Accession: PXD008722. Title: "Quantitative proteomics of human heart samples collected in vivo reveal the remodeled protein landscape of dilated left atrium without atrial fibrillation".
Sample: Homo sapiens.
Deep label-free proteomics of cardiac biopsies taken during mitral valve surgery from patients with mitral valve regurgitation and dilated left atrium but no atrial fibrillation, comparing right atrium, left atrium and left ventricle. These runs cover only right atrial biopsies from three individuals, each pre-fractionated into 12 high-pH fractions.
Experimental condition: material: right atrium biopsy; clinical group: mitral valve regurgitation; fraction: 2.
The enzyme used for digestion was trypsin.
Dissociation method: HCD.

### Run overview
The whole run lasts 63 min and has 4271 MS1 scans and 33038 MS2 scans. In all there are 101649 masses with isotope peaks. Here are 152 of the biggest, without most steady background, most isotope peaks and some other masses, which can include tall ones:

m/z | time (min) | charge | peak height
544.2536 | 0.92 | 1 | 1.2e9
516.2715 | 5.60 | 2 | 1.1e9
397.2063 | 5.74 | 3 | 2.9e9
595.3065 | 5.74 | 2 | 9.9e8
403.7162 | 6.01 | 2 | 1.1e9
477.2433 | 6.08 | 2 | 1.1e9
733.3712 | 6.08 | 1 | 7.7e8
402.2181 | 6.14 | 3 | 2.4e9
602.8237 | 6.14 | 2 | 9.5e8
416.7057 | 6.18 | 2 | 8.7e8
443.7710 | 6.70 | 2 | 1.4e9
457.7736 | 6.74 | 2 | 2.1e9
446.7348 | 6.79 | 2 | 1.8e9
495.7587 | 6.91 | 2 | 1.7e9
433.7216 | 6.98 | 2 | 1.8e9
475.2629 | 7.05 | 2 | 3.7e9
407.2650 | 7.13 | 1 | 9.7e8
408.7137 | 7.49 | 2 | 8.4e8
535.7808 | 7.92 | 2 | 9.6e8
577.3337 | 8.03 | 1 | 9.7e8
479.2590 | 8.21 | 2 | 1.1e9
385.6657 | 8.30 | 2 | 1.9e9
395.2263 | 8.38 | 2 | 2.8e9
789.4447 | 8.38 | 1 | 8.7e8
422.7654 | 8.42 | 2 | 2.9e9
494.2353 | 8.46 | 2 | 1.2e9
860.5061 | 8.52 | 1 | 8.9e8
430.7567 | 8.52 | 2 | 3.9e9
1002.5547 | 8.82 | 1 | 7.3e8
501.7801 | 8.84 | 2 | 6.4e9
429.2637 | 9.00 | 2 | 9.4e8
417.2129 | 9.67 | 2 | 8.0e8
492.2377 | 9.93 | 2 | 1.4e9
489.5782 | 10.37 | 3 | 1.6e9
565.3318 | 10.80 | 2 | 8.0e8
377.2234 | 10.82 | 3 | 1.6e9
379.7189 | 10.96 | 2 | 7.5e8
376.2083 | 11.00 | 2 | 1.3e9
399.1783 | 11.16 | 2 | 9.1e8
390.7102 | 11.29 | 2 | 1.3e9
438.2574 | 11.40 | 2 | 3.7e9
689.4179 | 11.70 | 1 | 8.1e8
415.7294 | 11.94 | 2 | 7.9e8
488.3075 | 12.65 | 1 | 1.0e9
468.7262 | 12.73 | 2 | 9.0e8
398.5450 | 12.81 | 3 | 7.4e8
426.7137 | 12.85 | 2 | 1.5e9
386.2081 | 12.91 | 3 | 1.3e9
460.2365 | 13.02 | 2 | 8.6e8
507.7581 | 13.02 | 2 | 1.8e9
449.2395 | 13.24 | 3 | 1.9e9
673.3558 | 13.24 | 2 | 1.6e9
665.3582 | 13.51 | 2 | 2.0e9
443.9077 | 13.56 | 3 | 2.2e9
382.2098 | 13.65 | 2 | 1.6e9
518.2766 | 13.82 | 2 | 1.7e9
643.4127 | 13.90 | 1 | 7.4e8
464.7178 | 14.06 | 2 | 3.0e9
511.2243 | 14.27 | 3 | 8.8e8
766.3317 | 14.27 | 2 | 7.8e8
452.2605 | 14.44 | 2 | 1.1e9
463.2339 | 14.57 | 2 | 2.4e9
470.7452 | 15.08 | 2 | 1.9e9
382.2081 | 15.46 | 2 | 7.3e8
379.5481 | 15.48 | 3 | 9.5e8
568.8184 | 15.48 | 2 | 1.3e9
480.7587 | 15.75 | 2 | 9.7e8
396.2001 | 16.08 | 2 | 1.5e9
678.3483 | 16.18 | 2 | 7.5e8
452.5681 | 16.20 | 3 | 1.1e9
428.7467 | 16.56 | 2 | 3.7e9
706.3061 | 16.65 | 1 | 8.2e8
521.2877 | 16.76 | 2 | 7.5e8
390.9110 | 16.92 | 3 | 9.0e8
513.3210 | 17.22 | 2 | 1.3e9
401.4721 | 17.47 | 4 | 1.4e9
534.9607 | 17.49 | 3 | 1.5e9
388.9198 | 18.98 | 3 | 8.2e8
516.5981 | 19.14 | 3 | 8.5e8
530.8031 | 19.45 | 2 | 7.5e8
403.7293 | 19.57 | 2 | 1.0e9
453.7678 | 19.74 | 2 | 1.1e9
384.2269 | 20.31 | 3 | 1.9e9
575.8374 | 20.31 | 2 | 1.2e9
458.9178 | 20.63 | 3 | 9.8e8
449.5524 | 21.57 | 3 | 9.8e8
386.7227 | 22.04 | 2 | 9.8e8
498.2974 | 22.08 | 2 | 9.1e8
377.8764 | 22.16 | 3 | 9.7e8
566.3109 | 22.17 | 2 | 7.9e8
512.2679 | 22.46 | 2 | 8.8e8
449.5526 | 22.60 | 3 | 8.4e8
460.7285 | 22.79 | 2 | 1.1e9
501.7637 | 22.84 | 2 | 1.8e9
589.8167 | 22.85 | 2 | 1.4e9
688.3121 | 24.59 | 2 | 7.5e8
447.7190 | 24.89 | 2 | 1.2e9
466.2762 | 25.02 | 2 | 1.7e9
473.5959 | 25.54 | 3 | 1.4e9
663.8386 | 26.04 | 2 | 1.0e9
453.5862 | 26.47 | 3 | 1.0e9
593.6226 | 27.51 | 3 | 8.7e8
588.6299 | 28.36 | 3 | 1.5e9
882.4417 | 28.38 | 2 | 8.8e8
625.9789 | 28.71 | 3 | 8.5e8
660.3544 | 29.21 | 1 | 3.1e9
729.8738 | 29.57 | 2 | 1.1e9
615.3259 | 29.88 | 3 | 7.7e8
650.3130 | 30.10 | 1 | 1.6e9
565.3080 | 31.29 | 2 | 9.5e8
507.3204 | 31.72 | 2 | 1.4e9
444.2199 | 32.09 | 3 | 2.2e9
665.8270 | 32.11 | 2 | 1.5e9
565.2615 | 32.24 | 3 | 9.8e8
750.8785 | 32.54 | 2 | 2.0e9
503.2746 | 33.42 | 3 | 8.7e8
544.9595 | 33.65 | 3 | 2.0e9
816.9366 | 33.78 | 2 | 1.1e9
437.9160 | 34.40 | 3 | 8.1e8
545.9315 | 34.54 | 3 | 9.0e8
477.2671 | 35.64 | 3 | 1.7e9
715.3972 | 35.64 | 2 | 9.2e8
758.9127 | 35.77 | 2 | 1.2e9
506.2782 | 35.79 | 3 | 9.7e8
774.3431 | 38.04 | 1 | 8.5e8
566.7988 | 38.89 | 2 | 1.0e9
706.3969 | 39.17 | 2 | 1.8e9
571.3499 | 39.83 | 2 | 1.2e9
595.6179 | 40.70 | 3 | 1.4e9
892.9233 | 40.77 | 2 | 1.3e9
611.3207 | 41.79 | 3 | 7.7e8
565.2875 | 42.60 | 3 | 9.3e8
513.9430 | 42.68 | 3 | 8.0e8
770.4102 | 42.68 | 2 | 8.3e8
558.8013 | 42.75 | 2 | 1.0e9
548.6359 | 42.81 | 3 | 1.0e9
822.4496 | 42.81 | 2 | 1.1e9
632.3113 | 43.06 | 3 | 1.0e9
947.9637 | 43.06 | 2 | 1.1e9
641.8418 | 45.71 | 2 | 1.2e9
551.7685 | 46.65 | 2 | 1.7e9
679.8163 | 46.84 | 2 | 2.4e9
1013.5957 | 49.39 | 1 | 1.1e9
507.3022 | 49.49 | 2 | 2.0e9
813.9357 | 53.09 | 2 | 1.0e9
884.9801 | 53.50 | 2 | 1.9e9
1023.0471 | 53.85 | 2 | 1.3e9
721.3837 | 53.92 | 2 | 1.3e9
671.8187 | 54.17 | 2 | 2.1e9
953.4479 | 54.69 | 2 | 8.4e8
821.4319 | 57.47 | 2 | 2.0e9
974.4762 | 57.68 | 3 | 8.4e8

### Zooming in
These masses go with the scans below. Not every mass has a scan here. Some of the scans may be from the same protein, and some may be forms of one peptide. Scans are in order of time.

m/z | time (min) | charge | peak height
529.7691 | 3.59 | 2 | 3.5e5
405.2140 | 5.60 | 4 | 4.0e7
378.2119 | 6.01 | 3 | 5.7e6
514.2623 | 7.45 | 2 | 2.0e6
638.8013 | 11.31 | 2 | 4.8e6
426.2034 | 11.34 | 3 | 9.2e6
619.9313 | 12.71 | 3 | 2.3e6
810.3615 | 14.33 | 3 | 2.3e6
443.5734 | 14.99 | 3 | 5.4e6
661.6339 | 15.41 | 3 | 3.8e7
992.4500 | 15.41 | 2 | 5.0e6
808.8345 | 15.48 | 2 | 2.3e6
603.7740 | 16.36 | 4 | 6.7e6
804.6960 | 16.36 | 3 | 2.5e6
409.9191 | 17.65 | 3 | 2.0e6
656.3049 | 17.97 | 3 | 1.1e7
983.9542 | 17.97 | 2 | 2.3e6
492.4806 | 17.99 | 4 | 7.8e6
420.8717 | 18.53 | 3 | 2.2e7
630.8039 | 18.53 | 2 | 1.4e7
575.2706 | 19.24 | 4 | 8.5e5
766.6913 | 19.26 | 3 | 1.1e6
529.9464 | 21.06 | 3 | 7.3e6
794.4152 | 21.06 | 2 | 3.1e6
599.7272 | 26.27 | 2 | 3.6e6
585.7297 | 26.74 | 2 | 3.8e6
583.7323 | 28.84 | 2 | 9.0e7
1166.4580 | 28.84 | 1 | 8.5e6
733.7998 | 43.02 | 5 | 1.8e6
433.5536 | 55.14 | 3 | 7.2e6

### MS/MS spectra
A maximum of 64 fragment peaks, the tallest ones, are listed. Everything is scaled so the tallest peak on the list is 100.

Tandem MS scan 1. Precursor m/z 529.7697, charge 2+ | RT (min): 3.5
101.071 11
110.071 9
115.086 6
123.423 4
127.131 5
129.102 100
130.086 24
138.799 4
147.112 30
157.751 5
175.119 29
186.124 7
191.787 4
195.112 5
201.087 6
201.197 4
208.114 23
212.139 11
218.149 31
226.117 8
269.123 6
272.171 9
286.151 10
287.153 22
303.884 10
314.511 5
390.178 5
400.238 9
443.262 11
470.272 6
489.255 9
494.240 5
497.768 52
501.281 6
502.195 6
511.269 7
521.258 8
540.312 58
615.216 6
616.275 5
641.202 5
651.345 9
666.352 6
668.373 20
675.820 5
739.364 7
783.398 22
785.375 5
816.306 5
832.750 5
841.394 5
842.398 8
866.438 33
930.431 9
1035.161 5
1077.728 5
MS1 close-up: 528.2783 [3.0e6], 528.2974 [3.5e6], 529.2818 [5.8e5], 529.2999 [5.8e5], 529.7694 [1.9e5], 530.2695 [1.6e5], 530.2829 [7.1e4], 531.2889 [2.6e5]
Possible peptides: {"KM[Oxidation]DQPPQAK": 0.99}
Protein: Heat shock 70 kDa protein 4 (HSPA4, P34932)
Peak assignments:
- Imm-Q, 101.071
- y1-H2O, 129.102
- y1-NH3, 130.086
- y1, 147.112
- b2-CH4SO, 212.139
- y2, 218.149
- y4, 443.262
- prec-CH4SO^2, 497.768
- b4-NH3, 502.195
- prec-NH3^2, 521.258
- y5, 540.312
- b5, 616.275
- y6-NH3, 651.345
- y6, 668.373
- y7, 783.398
- y8-CH4SO, 866.438
- y8, 930.431

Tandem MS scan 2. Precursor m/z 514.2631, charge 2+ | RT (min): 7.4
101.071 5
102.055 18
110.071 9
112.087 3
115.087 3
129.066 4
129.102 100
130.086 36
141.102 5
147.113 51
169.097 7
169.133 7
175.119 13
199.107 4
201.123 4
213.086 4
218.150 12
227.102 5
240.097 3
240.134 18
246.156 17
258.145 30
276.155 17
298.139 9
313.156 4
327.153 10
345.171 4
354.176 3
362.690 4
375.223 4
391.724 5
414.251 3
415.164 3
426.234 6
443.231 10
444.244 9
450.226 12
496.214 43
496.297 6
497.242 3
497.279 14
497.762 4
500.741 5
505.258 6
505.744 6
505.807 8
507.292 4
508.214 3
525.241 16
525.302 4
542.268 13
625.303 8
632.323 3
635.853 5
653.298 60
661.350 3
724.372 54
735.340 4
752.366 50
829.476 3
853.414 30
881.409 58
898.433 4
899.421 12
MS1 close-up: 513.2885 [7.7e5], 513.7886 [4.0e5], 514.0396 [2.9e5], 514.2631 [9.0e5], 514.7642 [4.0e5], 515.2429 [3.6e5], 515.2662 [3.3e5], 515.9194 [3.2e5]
Possible peptides: {"[Gln->pyro-Glu]-QQREQVEK": 0.99}
Protein: Splicing factor, proline- and glutamine-rich (SFPQ, P23246)
Peak assignments:
- Imm-Q, 101.071
- Imm-E, 102.055
- Imm-R-NH3, 112.087
- y1-H2O, 129.102
- y1-NH3, 130.086
- y1, 147.113
- b2, 240.097
- y2-H2O, 258.145
- y2, 276.155
- b5^2, 327.153
- y3, 375.223
- a4, 497.242
- prec-H2O^2, 505.258
- prec-NH3^2, 505.744
- b4-NH3, 508.214
- b4, 525.241
- int. QREQ, 542.268
- a5, 625.303
- y5, 632.323
- b5, 653.298
- a6, 724.372
- b6-NH3, 735.340
- b6, 752.366
- a7, 853.414
- b7, 881.409

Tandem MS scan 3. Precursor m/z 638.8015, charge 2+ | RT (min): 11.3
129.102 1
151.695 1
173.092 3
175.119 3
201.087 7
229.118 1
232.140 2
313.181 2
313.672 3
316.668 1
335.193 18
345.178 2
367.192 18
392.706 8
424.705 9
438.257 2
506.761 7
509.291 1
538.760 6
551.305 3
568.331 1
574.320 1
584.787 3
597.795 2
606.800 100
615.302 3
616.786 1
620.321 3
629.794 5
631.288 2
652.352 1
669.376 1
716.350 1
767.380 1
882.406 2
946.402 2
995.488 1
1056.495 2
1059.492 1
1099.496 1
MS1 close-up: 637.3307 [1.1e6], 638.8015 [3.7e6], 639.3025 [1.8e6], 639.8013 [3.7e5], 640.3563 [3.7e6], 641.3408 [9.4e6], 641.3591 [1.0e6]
Possible peptides: {"AELDDTPM[Oxidation]RGR": 0.99}
Protein: Splicing factor, proline- and glutamine-rich (SFPQ, P23246)
Peak assignments:
- a2, 173.092
- y1, 175.119
- b2, 201.087
- y2, 232.140
- y5^2, 316.668
- y6-CH4SO^2, 335.193
- y6^2, 367.192
- y7-CH4SO^2, 392.706
- y7^2, 424.705
- y9-CH4SO^2, 506.761
- y9^2, 538.760
- y5-CH4SO, 568.331
- prec-CH4SO^2, 606.800
- y5-NH3, 615.302
- prec-H2O^2, 629.794
- y6-CH4SO, 669.376
- y6-NH3, 716.350
- y8-NH3, 946.402
- y9-NH3, 1059.492

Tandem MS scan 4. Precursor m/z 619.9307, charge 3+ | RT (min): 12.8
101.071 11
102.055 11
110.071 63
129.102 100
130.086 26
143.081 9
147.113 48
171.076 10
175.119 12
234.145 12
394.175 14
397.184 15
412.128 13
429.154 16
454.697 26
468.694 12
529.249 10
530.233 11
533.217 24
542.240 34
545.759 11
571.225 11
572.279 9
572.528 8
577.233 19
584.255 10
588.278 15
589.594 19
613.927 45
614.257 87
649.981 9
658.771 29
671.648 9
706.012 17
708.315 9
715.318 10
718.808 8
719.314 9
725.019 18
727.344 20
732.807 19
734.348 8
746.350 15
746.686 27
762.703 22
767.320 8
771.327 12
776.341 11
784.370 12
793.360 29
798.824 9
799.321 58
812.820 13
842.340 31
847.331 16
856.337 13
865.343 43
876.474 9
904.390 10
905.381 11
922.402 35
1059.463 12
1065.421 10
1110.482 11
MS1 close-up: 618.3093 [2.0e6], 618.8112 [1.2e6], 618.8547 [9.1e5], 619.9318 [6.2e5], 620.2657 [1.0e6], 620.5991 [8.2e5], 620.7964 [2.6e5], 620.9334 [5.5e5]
Possible peptides: {"C[Pyro-carbamidomethyl]ERLPC[Carbamidomethyl]HENREC[Carbamidomethyl]SK": 0.70}
Protein: Isoform C of Fibulin-1 (FBLN1, P23142-4), if the peptide is right
Peak assignments:
- Imm-E, 102.055
- Imm-H, 110.071
- y1-H2O, 129.102
- y1-NH3, 130.086
- y1, 147.113
- y2, 234.145
- y3, 394.175
- y6^2, 397.184
- b3-NH3, 412.128
- b3, 429.154
- b7^2, 468.694
- y12^3, 529.249
- y8^2, 530.233
- b8^2, 533.217
- b4, 542.240
- prec-H2O^3, 613.927
- prec-NH3^3, 614.257
- y10^2, 658.771
- y11^2, 715.318
- b11^2, 732.807
- a6, 771.327
- y6-NH3, 776.341
- y12-H2O^2, 784.370
- y6, 793.360
- b6, 799.321
- b12^2, 812.820
- b13-H2O^2, 847.331
- b13^2, 856.337
- y7-H2O, 904.390
- y7-NH3, 905.381
- y7, 922.402
- y8, 1059.463
- b8, 1065.421

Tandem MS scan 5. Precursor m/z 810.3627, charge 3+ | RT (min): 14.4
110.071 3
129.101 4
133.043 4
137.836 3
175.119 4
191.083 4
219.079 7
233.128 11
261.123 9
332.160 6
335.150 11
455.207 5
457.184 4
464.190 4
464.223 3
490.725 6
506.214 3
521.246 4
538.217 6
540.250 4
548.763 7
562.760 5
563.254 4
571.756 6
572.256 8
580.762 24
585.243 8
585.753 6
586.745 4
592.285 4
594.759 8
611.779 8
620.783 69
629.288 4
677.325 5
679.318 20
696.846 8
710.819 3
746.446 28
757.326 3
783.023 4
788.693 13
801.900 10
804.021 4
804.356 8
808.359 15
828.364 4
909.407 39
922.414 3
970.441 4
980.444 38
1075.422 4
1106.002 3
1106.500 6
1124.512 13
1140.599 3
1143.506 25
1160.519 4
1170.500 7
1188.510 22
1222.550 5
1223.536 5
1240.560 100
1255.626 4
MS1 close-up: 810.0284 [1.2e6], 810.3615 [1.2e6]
Possible peptides: {"M[Oxidation]ATHQKDC[Carbamidomethyl]SLPYATESKEC[Carbamidomethyl]R at M+1": 0.99}
Protein: Isoform C of Fibulin-1 (FBLN1, P23142-4) (or a close relative)
Peak assignments:
- Imm-H, 110.071
- Imm-C(cam), 133.043
- y1, 175.119
- a2, 191.083
- b2, 219.079
- int. PY-CO, 233.128
- int. PY, 261.123
- int. PYA, 332.160
- y2, 335.150
- y7^2, 455.207
- b4, 457.184
- y3, 464.190
- y8^2, 490.725
- b5-CH4SO, 521.246
- b9^2, 538.217
- y9-H2O^2, 563.254
- y9^2, 572.256
- b5, 585.243
- b10-H2O^2, 585.753
- y4, 592.285
- b10^2, 594.759
- y10-H2O^2, 611.779
- y10^2, 620.783
- y11^2, 677.325
- y5, 679.318
- prec-CH4SO^3, 788.693
- prec-H2O^3, 804.021
- prec-NH3^3, 804.356
- y6, 808.359
- b7, 828.364
- y7, 909.407
- y15^2, 922.414
- y8, 980.444
- b9, 1075.422
- b10-CH4SO, 1124.512
- y9, 1143.506
- a10, 1160.519
- b10-H2O, 1170.500
- b10, 1188.510
- y10-H2O, 1222.550
- y10-NH3, 1223.536
- y10, 1240.560

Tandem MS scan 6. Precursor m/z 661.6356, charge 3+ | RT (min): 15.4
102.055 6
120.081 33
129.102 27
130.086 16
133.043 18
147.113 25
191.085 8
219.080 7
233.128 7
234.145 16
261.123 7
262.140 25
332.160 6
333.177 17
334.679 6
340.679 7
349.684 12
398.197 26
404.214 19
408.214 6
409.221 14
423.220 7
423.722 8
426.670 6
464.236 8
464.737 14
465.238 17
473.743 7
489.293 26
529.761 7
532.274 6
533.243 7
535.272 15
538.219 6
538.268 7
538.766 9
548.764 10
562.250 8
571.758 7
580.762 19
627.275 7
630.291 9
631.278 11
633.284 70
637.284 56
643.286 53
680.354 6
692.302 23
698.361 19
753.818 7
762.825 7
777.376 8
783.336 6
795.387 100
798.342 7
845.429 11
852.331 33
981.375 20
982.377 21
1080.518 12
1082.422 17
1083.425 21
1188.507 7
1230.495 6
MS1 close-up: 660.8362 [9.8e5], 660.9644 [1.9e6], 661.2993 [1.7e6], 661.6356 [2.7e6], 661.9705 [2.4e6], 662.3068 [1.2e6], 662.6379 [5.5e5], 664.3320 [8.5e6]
Possible peptides: {"M[Oxidation]ATHQKDC[Carbamidomethyl]SLPYATESK": 0.99}
Protein: Isoform C of Fibulin-1 (FBLN1, P23142-4) (or a close relative)
Peak assignments:
- Imm-E, 102.055
- y1-H2O, 129.102
- y1-NH3, 130.086
- Imm-C(cam), 133.043
- y1, 147.113
- a2, 191.085
- b2, 219.080
- y2, 234.145
- int. PYA, 332.160
- y7^2, 398.197
- y4, 464.236
- y5, 535.272
- b9^2, 538.219
- int. PYATE, 562.250
- y11-NH3^2, 627.275
- b11^2, 643.286
- y7-H2O, 777.376
- y7, 795.387
- b10, 1188.507

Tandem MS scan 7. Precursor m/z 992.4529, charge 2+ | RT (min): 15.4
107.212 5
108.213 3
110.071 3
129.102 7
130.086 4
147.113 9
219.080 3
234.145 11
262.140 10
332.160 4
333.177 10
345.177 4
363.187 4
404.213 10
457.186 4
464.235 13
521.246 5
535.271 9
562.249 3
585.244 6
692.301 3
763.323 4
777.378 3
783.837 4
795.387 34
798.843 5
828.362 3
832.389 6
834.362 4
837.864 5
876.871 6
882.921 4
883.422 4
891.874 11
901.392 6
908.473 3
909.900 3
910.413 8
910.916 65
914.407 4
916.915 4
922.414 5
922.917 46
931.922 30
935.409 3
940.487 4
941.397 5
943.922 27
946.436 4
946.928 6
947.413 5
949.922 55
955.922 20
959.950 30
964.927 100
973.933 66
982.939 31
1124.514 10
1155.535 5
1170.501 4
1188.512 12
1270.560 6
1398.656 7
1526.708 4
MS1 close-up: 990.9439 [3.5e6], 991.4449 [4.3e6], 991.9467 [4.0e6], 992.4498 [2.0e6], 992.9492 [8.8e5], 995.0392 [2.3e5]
Possible peptides: {"M[Oxidation]ATHQKDC[Carbamidomethyl]SLPYATESK at M+1": 0.99}
Protein: Isoform C of Fibulin-1 (FBLN1, P23142-4) (or a close relative)
Peak assignments:
- Imm-H, 110.071
- y1-H2O, 129.102
- y1-NH3, 130.086
- y1, 147.113
- b2, 219.080
- y2, 234.145
- int. PYA, 332.160
- y3-H2O, 345.177
- y3, 363.187
- b4, 457.186
- y4, 464.235
- b5-CH4SO, 521.246
- y5, 535.271
- int. PYATE, 562.249
- b5, 585.244
- y7-H2O, 777.378
- y7, 795.387
- b7, 828.362
- y14^2, 832.389
- y15^2, 882.921
- y15^2 iso1, 883.422
- y8, 908.473
- b16-H2O^2, 909.900
- prec-CH4SO^2, 959.950
- prec-H2O^2, 982.939
- b10-CH4SO, 1124.514
- y10, 1155.535
- b10-H2O, 1170.501
- b10, 1188.512
- y11, 1270.560
- y12, 1398.656
- y13, 1526.708

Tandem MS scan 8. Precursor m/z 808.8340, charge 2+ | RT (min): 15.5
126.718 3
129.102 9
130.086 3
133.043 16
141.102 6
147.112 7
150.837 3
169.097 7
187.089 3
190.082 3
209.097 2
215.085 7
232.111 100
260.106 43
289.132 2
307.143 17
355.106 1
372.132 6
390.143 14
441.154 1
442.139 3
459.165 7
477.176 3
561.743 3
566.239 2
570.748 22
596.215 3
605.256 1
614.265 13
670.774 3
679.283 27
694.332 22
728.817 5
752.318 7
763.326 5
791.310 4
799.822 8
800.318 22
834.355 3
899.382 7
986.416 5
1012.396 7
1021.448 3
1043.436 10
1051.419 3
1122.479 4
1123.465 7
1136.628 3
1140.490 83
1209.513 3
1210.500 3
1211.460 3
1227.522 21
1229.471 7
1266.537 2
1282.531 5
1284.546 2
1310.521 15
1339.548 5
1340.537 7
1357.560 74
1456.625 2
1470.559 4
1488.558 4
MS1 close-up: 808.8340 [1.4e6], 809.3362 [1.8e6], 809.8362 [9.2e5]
Possible peptides: no confident match

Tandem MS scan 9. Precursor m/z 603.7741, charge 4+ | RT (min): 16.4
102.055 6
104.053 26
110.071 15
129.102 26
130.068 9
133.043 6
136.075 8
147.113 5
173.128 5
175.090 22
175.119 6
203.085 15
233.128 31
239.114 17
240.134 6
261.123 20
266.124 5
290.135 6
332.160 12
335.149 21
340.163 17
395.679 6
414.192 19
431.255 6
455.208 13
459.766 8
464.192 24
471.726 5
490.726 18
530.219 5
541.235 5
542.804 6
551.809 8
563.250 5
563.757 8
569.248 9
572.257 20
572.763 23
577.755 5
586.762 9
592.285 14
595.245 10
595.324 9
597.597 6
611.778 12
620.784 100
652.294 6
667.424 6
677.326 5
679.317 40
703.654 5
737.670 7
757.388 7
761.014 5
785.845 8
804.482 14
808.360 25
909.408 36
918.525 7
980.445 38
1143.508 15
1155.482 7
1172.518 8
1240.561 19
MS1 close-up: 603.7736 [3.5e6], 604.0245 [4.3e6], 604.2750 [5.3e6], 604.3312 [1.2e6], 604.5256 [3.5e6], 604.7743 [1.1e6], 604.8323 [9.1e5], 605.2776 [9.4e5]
Possible peptides: {"MATHQKDC[Carbamidomethyl]SLPYATESKEC[Carbamidomethyl]R": 0.99}
Protein: Isoform C of Fibulin-1 (FBLN1, P23142-4) (or a close relative)
Peak assignments:
- Imm-E, 102.055
- Imm-M, 104.053
- Imm-H, 110.071
- Imm-C(cam), 133.043
- Imm-Y, 136.075
- a2, 175.090
- y1, 175.119
- b2, 203.085
- int. PY-CO, 233.128
- int. TH, 239.114
- int. PY, 261.123
- int. HQ, 266.124
- int. PYA, 332.160
- y2, 335.149
- y5^2, 340.163
- y6-H2O^2, 395.679
- y10^3, 414.192
- y7^2, 455.208
- y3, 464.192
- y8^2, 490.726
- b9^2, 530.219
- y9-H2O^2, 563.250
- b5, 569.248
- y9^2, 572.257
- y9^2 iso1, 572.763
- b10-H2O^2, 577.755
- b10^2, 586.762
- y4, 592.285
- y10-H2O^2, 611.778
- y10^2, 620.784
- y11^2, 677.326
- y5, 679.317
- y17^3, 703.654
- y19^3, 761.014
- y6, 808.360
- y7, 909.408
- y8, 980.445
- y9, 1143.508
- b10-NH3, 1155.482
- b10, 1172.518
- y10, 1240.561

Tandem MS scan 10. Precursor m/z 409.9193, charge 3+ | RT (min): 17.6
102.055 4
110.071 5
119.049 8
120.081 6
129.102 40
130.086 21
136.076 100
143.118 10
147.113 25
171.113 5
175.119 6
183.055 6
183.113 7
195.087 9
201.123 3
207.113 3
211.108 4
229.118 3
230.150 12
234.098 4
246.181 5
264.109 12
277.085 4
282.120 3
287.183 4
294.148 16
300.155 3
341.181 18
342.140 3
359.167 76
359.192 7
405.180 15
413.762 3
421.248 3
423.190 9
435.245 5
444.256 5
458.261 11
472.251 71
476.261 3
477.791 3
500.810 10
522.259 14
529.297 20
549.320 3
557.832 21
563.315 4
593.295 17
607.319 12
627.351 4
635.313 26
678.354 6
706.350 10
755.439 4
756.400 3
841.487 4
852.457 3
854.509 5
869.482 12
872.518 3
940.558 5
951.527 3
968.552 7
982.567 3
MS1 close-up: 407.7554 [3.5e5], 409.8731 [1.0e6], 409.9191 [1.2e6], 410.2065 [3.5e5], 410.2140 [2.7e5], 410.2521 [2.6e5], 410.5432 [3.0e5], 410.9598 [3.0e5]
Possible peptides: {"LNKLRDELVK": 0.99}
Protein: Filamin-A-interacting protein 1 (FILIP1, Q7Z7B0)
Peak assignments:
- Imm-E, 102.055
- y1-H2O, 129.102
- y1-NH3, 130.086
- y1, 147.113
- b2-NH3, 211.108
- y2, 246.181
- b7^2, 435.245
- y8^2, 500.810
- y9-NH3^2, 549.320
- y9^2, 557.832
- a7, 841.487
- b7-NH3, 852.457
- y7-H2O, 854.509
- b7, 869.482
- y7, 872.518
- b8, 982.567
Apparently also in the isolation window: RSDLYAVEM[Oxidation]K [z=3] - y2 294.148, b3 359.167, y3 423.190, b4 472.251, y4 522.259, y5 593.295, b5 635.313, b6 706.350

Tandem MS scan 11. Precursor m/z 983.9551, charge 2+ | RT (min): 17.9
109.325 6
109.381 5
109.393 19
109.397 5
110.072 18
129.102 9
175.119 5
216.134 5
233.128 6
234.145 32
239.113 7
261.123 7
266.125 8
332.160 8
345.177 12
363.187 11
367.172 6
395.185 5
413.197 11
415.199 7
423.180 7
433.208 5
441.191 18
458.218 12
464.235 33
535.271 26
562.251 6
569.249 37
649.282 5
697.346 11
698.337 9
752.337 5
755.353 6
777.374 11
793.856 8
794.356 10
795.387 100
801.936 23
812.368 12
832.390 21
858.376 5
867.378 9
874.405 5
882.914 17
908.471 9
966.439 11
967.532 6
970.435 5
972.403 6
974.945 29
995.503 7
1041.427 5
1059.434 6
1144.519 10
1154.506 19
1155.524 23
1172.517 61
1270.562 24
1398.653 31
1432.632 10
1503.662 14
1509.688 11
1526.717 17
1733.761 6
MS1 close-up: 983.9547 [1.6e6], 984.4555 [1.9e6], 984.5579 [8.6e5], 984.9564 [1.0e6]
Relative to scan 6, this peptide measures about 15.99 Da lighter. Shared peaks include scan 6's y2, y4, y5 and y7. Moved by the same mass: scan 6's b10 to 1172.517.
Possible peptides: {"MATHQKDC[Carbamidomethyl]SLPYATESK": 0.99}
Protein: Isoform C of Fibulin-1 (FBLN1, P23142-4) (or a close relative)
Peak assignments:
- Imm-H, 110.072
- y1-H2O, 129.102
- y2-H2O, 216.134
- int. PY-CO, 233.128
- y2, 234.145
- int. TH, 239.113
- int. PY, 261.123
- int. HQ, 266.125
- int. PYA, 332.160
- y3-H2O, 345.177
- y3, 363.187
- int. THQ, 367.172
- a4, 413.197
- b4-H2O, 423.180
- int. PYAT, 433.208
- b4, 441.191
- y4, 464.235
- y5, 535.271
- int. PYATE, 562.251
- b5, 569.249
- int. PYATES, 649.282
- b6, 697.346
- y6, 698.337
- b13^2, 752.337
- y13-NH3^2, 755.353
- y7-H2O, 777.374
- b14-H2O^2, 793.856
- b7-H2O, 794.356
- y7, 795.387
- b7, 812.368
- y14^2, 832.390
- b15-H2O^2, 858.376
- b15^2, 867.378
- y15-NH3^2, 874.405
- y15^2, 882.914
- y8, 908.471
- b8, 972.403
- prec-H2O^2, 974.945
- y9, 995.503
- b9-H2O, 1041.427
- b9, 1059.434
- a10, 1144.519
- b10-H2O, 1154.506
- y10, 1155.524
- b10, 1172.517
- y11, 1270.562
- y12, 1398.653
- b12, 1432.632
- b13, 1503.662
- y13-NH3, 1509.688
- y13, 1526.717
- b15, 1733.761

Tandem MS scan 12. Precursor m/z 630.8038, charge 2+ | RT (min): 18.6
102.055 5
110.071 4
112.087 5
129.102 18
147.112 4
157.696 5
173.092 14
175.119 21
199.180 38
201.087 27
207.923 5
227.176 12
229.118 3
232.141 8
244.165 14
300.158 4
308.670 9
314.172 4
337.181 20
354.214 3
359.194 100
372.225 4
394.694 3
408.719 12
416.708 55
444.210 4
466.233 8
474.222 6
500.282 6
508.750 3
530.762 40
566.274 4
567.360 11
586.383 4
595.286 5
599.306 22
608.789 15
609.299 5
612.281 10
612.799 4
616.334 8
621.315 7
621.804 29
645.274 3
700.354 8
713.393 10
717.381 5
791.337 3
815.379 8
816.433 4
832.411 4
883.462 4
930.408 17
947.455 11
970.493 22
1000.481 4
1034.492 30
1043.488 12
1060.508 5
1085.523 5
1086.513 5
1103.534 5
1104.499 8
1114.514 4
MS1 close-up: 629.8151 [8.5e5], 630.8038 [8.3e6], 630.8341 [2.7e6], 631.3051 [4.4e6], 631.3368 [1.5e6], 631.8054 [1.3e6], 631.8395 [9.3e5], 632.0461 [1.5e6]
Against scan 3, this peptide measures about 16.00 Da lighter. The peaks in common include scan 3's b2, y1 and y2. Shifted by that mass, divided by the ion's charge: scan 3's y5^2 to 308.670, y6^2 to 359.194, y7^2 to 416.708, y9^2 to 530.762.
Possible peptides: {"AELDDTPMRGR": 0.99}
Protein: Splicing factor, proline- and glutamine-rich (SFPQ, P23246)
Peak assignments:
- Imm-E, 102.055
- Imm-R-NH3, 112.087
- a2, 173.092
- y1, 175.119
- b2, 201.087
- int. LD, 229.118
- y2, 232.141
- y5-NH3^2, 300.158
- y5^2, 308.670
- b3, 314.172
- y6^2, 359.194
- y7^2, 416.708
- y8^2, 474.222
- y9^2, 530.762
- y10^2, 595.286
- y5-NH3, 599.306
- y5, 616.334
- prec-H2O^2, 621.804
- b6, 645.274
- y6-NH3, 700.354
- y6, 717.381
- y7-NH3, 815.379
- y7, 832.411
- y8-NH3, 930.408
- y9-NH3, 1043.488
Apparently also in the isolation window: LISSM[Oxidation]NVQQPK [z=2] - y1 147.112, b2 227.176, y2 244.165, y3 372.225, y4 500.282, y6 713.393, y8 947.455, y9 1034.492

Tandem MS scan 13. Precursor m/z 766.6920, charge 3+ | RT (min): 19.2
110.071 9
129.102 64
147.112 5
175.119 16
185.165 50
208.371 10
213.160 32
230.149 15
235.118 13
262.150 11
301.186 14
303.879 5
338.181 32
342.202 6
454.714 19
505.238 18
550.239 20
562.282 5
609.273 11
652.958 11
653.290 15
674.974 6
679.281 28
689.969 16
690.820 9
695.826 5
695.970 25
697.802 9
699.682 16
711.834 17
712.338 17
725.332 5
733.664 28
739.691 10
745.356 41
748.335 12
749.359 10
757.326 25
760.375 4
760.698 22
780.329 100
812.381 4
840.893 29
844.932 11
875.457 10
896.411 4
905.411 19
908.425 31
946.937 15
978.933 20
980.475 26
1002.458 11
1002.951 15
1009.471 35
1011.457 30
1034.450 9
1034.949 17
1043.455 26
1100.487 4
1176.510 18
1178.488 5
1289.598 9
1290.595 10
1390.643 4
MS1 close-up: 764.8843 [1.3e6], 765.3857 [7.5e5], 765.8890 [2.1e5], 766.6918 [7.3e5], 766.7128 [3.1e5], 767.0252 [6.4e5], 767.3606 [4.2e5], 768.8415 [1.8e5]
Possible peptides: {"VLEM[Oxidation]EGKDEEITKTESQC[Carbamidomethyl]R": 0.99}
Protein: Filamin-A-interacting protein 1 (FILIP1, Q7Z7B0)
Peak assignments:
- y1, 175.119
- a2, 185.165
- b2, 213.160
- int. TK, 230.149
- b3, 342.202
- y7^2, 454.714
- y8^2, 505.238
- y4, 550.239
- y16^3, 652.958
- y16^3 iso1, 653.290
- y5, 679.281
- y11^2, 690.820
- b12^2, 695.826
- y17^3, 695.970
- y18^3, 733.664
- prec-CH4SO^3, 745.356
- y12^2, 748.335
- y6, 780.329
- y13^2, 812.381
- y14^2, 840.893
- y15-H2O^2, 896.411
- y15^2, 905.411
- y7, 908.425
- y16-CH4SO^2, 946.937
- y16^2, 978.933
- y8, 1009.471
- y17-CH4SO^2, 1011.457
- y17-H2O^2, 1034.450
- y17-NH3^2, 1034.949
- y17^2, 1043.455
- b10, 1176.510
- b11, 1289.598
- b11 iso1, 1290.595
- b12, 1390.643

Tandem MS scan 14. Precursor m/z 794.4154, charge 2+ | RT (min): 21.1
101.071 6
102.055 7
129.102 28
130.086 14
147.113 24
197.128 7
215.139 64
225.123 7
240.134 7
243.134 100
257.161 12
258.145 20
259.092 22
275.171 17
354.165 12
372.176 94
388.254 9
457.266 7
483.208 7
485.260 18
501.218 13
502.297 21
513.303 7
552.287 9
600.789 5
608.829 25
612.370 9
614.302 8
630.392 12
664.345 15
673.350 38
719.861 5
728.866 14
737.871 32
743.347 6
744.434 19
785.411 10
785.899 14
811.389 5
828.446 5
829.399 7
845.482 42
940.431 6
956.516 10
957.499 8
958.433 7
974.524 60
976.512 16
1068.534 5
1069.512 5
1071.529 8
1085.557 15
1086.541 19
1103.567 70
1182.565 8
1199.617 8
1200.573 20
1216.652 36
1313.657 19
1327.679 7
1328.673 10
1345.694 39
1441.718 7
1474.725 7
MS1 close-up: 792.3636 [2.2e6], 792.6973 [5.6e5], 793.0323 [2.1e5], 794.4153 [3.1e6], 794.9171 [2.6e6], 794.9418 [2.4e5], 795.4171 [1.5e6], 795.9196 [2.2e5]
Possible peptides: {"IEELEETNKNLQK": 0.99}
Protein: Filamin-A-interacting protein 1 (FILIP1, Q7Z7B0)
Peak assignments:
- Imm-Q, 101.071
- Imm-E, 102.055
- y1-H2O, 129.102
- y1-NH3, 130.086
- y1, 147.113
- a2, 215.139
- b2-H2O, 225.123
- b2, 243.134
- y2-H2O, 257.161
- y2-NH3, 258.145
- int. EE, 259.092
- y2, 275.171
- b3-H2O, 354.165
- b3, 372.176
- y3, 388.254
- a4, 457.266
- b4, 485.260
- int. EELE, 501.218
- y4, 502.297
- y9^2, 552.287
- b10^2, 600.789
- y10^2, 608.829
- b5, 614.302
- y5, 630.392
- y11-H2O^2, 664.345
- y11^2, 673.350
- y12-H2O^2, 728.866
- y12^2, 737.871
- b6, 743.347
- y6, 744.434
- prec-H2O^2, 785.411
- prec-NH3^2, 785.899
- y7, 845.482
- b8-H2O, 940.431
- y8-H2O, 956.516
- y8-NH3, 957.499
- b8, 958.433
- y8, 974.524
- b9-NH3, 1069.512
- y9-H2O, 1085.557
- y9, 1103.567
- b10-H2O, 1182.565
- y10-NH3, 1199.617
- b10, 1200.573
- y10, 1216.652
- b11, 1313.657
- y11-H2O, 1327.679
- y11-NH3, 1328.673
- y11, 1345.694
- b12, 1441.718
- y12, 1474.725

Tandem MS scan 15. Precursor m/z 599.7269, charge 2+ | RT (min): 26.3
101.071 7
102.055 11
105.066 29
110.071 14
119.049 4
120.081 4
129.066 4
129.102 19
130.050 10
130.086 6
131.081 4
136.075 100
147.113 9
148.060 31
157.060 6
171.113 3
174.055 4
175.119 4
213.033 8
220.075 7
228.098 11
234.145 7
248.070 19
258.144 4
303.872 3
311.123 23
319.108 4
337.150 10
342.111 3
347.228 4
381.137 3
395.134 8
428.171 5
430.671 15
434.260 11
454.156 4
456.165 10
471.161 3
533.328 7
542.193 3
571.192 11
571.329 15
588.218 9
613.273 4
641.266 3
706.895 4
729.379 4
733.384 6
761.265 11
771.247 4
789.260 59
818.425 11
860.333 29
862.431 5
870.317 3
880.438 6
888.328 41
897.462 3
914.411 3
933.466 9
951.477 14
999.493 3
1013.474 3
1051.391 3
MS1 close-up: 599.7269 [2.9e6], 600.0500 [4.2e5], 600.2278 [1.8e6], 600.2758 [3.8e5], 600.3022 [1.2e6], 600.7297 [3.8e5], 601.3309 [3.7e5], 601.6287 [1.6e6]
Possible peptides: {"SC[Carbamidomethyl]AHDW[Dioxidation]VYE": 0.90}
Protein: Isoform 3 of Nucleoside diphosphate kinase B (NME2, P22392-2) (or a close relative)
Peak assignments:
- Imm-E, 102.055
- Imm-H, 110.071
- y1-H2O, 130.050
- Imm-Y, 136.075
- y1, 148.060
- a2, 220.075
- b2, 248.070
- y2, 311.123
- b3, 319.108
- b6^2, 395.134
- a4, 428.171
- b4, 456.165
- int. HDW[Dioxidation], 471.161
- b5, 571.192
- a6, 761.265
- b6-H2O, 771.247
- b6, 789.260
- a7, 860.333
- b7-H2O, 870.317
- b7, 888.328
- b8, 1051.391

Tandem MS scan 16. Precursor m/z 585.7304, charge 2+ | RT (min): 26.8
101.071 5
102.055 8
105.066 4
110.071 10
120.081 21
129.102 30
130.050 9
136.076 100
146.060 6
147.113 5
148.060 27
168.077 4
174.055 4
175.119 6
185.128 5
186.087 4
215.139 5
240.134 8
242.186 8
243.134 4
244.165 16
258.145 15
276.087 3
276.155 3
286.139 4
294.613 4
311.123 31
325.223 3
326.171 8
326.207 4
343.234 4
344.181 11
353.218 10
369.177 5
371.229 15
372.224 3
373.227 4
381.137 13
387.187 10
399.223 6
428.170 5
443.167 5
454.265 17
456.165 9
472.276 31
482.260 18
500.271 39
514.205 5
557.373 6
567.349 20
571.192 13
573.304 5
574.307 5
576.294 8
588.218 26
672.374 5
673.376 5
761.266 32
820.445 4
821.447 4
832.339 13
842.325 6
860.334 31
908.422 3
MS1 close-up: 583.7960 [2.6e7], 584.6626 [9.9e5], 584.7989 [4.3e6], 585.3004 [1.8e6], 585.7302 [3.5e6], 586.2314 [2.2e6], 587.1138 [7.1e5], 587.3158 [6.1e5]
Against scan 15, the neutral mass is about 27.99 Da lighter. The peaks in common include that scan's b4, b5, y1 and y2. Moved by the same mass, divided by the ion's charge: scan 15's b6 to 761.266, b6^2 to 381.137, b7 to 860.334.
Possible peptides: {"SC[Carbamidomethyl]AHDW[Trp->Kynurenin]VYE": 0.90}
Protein: Isoform 3 of Nucleoside diphosphate kinase B (NME2, P22392-2) (or a close relative)
Peak assignments:
- Imm-E, 102.055
- Imm-H, 110.071
- y1-H2O, 130.050
- Imm-Y, 136.076
- y1, 148.060
- y2, 311.123
- b6^2, 381.137
- a4, 428.170
- int. HDW[Trp->Kynurenin], 443.167
- b4, 456.165
- int. AHDW[Trp->Kynurenin], 514.205
- b5, 571.192
- b6, 761.266
- a7, 832.339
- b7-H2O, 842.325
- b7, 860.334

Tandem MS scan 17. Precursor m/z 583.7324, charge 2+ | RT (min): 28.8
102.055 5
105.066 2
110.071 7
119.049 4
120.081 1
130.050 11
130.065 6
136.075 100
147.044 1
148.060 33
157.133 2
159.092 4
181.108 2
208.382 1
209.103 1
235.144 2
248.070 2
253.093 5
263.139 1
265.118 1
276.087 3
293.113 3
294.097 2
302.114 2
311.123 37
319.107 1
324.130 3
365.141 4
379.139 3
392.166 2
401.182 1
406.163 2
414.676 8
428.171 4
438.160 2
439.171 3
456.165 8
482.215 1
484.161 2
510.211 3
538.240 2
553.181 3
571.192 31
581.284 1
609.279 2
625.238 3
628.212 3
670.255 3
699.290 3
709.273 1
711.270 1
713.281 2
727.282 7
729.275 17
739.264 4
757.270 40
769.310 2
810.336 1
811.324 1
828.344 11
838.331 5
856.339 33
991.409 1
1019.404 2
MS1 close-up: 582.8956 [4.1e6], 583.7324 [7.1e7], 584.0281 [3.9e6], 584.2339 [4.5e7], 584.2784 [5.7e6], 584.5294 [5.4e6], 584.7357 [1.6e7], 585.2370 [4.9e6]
Relative to scan 16, this peptide measures about 4.00 Da lighter. Shared peaks include scan 16's b4, b5, y1 and y2. Shifted by that mass, divided by the ion's charge: that scan's b6 to 757.270, b6^2 to 379.139, b7 to 856.339.
Possible peptides: {"SC[Carbamidomethyl]AHDWVYE": 0.99}
Protein: Isoform 3 of Nucleoside diphosphate kinase B (NME2, P22392-2) (or a close relative)
Peak assignments:
- Imm-E, 102.055
- Imm-H, 110.071
- y1-H2O, 130.050
- Imm-Y, 136.075
- y1, 148.060
- Imm-W, 159.092
- int. AH-CO, 181.108
- int. AH, 209.103
- int. VY-CO, 235.144
- b2, 248.070
- int. HD, 253.093
- int. VY, 263.139
- y2-H2O, 293.113
- int. DW, 302.114
- y2, 311.123
- b3, 319.107
- int. AHD, 324.130
- b6^2, 379.139
- int. DWV, 401.182
- a4, 428.171
- int. HDW, 439.171
- b4, 456.165
- int. C[Carbamidomethyl]AHD, 484.161
- int. AHDW, 510.211
- int. HDWV, 538.240
- b5-H2O, 553.181
- b5, 571.192
- a6, 729.275
- b6-H2O, 739.264
- b6, 757.270
- a7, 828.344
- b7-H2O, 838.331
- b7, 856.339
- a8, 991.409
- b8, 1019.404

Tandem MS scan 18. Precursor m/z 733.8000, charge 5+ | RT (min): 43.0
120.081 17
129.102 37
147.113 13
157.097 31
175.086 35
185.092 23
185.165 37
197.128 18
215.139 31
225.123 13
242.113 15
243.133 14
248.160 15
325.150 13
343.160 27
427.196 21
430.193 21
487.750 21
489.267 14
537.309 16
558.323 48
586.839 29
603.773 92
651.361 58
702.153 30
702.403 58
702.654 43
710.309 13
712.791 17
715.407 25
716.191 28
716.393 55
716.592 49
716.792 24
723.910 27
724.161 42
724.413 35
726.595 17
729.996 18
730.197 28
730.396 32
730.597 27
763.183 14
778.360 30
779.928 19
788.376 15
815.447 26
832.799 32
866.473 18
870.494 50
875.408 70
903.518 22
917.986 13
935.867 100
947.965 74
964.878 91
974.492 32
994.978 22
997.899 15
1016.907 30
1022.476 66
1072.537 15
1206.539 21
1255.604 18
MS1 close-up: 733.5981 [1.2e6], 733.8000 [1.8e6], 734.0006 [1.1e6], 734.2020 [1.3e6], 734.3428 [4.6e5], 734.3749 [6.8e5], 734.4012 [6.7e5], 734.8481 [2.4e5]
Possible peptides: {"SPGTSGEGVSPVITVRPVNVTAEKEVSTGTVLRSPR at M+1": 0.99}
Protein: Filamin-A-interacting protein 1 (FILIP1, Q7Z7B0)
Peak assignments:
- a2, 157.097
- b2, 185.092
- b3, 242.113
- b4-H2O, 325.150
- b4, 343.160
- b5, 430.193
- y10^2, 537.309
- y11^2, 586.839
- y12^2, 651.361
- y13^2, 715.407
- y35^5, 716.191
- y35^5 iso1, 716.393
- y35^5 iso2, 716.592
- y35^5 iso3, 716.792
- prec-H2O^5, 729.996
- prec-NH3^5, 730.197
- prec-NH3^5 iso1, 730.396
- prec-NH3^5 iso2, 730.597
- y14^2, 779.928
- y15^2, 815.447
- y23^3, 832.799
- y24^3, 870.494
- y25^3, 903.518
- b19^2, 917.986
- y26^3, 935.867
- y27^3, 964.878
- y28^3, 997.899
- y29^3, 1016.907

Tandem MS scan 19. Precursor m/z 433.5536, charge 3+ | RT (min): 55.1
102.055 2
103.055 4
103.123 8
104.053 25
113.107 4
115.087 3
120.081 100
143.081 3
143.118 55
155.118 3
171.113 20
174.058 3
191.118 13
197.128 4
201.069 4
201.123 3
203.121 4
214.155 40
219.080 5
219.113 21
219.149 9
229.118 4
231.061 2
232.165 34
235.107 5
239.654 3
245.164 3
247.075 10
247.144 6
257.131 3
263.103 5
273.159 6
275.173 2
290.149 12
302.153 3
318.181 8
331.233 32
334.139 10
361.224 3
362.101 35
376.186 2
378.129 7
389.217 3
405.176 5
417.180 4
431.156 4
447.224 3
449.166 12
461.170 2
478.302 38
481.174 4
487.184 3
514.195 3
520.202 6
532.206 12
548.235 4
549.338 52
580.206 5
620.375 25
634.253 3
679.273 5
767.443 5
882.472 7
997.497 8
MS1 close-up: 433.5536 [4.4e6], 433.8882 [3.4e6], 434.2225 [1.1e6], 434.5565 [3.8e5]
Possible peptides: no reliable match

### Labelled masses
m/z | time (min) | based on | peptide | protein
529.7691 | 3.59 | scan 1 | KM[Oxidation]DQPPQAK | HSPA4
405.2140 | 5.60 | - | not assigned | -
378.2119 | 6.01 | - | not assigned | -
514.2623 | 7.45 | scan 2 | [Gln->pyro-Glu]-QQREQVEK | SFPQ
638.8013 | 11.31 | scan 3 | AELDDTPM[Oxidation]RGR | SFPQ
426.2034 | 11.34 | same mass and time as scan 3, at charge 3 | AELDDTPM[Oxidation]RGR | SFPQ
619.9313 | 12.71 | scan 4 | C[Pyro-carbamidomethyl]ERLPC[Carbamidomethyl]HENREC[Carbamidomethyl]SK (uncertain) | FBLN1, if the peptide is right
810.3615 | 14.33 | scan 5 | M[Oxidation]ATHQKDC[Carbamidomethyl]SLPYATESKEC[Carbamidomethyl]R at M+1 | FBLN1 (or a close relative)
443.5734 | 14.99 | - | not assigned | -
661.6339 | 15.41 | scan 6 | M[Oxidation]ATHQKDC[Carbamidomethyl]SLPYATESK | FBLN1 (or a close relative)
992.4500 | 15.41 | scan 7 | M[Oxidation]ATHQKDC[Carbamidomethyl]SLPYATESK at M+1 | FBLN1 (or a close relative)
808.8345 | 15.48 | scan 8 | not assigned | -
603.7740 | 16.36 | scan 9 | MATHQKDC[Carbamidomethyl]SLPYATESKEC[Carbamidomethyl]R | FBLN1 (or a close relative)
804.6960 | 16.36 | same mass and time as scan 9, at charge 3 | MATHQKDC[Carbamidomethyl]SLPYATESKEC[Carbamidomethyl]R | FBLN1 (or a close relative)
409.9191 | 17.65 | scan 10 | LNKLRDELVK | FILIP1
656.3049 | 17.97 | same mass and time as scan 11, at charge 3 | MATHQKDC[Carbamidomethyl]SLPYATESK | FBLN1 (or a close relative)
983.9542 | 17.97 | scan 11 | MATHQKDC[Carbamidomethyl]SLPYATESK | FBLN1 (or a close relative)
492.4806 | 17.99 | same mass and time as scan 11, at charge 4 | MATHQKDC[Carbamidomethyl]SLPYATESK | FBLN1 (or a close relative)
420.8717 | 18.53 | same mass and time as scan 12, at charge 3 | AELDDTPMRGR | SFPQ
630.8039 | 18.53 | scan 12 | AELDDTPMRGR | SFPQ
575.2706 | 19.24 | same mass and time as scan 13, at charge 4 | VLEM[Oxidation]EGKDEEITKTESQC[Carbamidomethyl]R | FILIP1
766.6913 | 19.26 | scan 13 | VLEM[Oxidation]EGKDEEITKTESQC[Carbamidomethyl]R | FILIP1
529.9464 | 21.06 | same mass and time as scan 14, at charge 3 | IEELEETNKNLQK | FILIP1
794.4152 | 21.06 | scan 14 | IEELEETNKNLQK | FILIP1
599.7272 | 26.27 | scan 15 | SC[Carbamidomethyl]AHDW[Dioxidation]VYE | NME2 (or a close relative)
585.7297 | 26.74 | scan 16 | SC[Carbamidomethyl]AHDW[Trp->Kynurenin]VYE | NME2 (or a close relative)
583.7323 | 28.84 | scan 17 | SC[Carbamidomethyl]AHDWVYE | NME2 (or a close relative)
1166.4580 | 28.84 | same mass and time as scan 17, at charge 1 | SC[Carbamidomethyl]AHDWVYE | NME2 (or a close relative)
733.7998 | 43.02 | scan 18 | SPGTSGEGVSPVITVRPVNVTAEKEVSTGTVLRSPR at M+1 | FILIP1
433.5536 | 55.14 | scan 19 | not assigned | -

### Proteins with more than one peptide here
- Scans 2, 3 and 12: 2 peptides of Splicing factor, proline- and glutamine-rich (SFPQ, P23246). These scans cover residues 350-360 and 503-510 of its 707 residues.
- Scans 5, 6, 7, 9 and 11: 2 peptides of Isoform C of Fibulin-1 (FBLN1, P23142-4). These scans cover residues 43-62 of its 683 residues. Each could also come from a close relative. Scan 4 may belong here too.
- Scans 10, 13, 14 and 18: 4 peptides of Filamin-A-interacting protein 1 (FILIP1, Q7Z7B0). These scans cover residues 233-242, 342-354, 387-405 and 1078-1113 of its 1213 residues.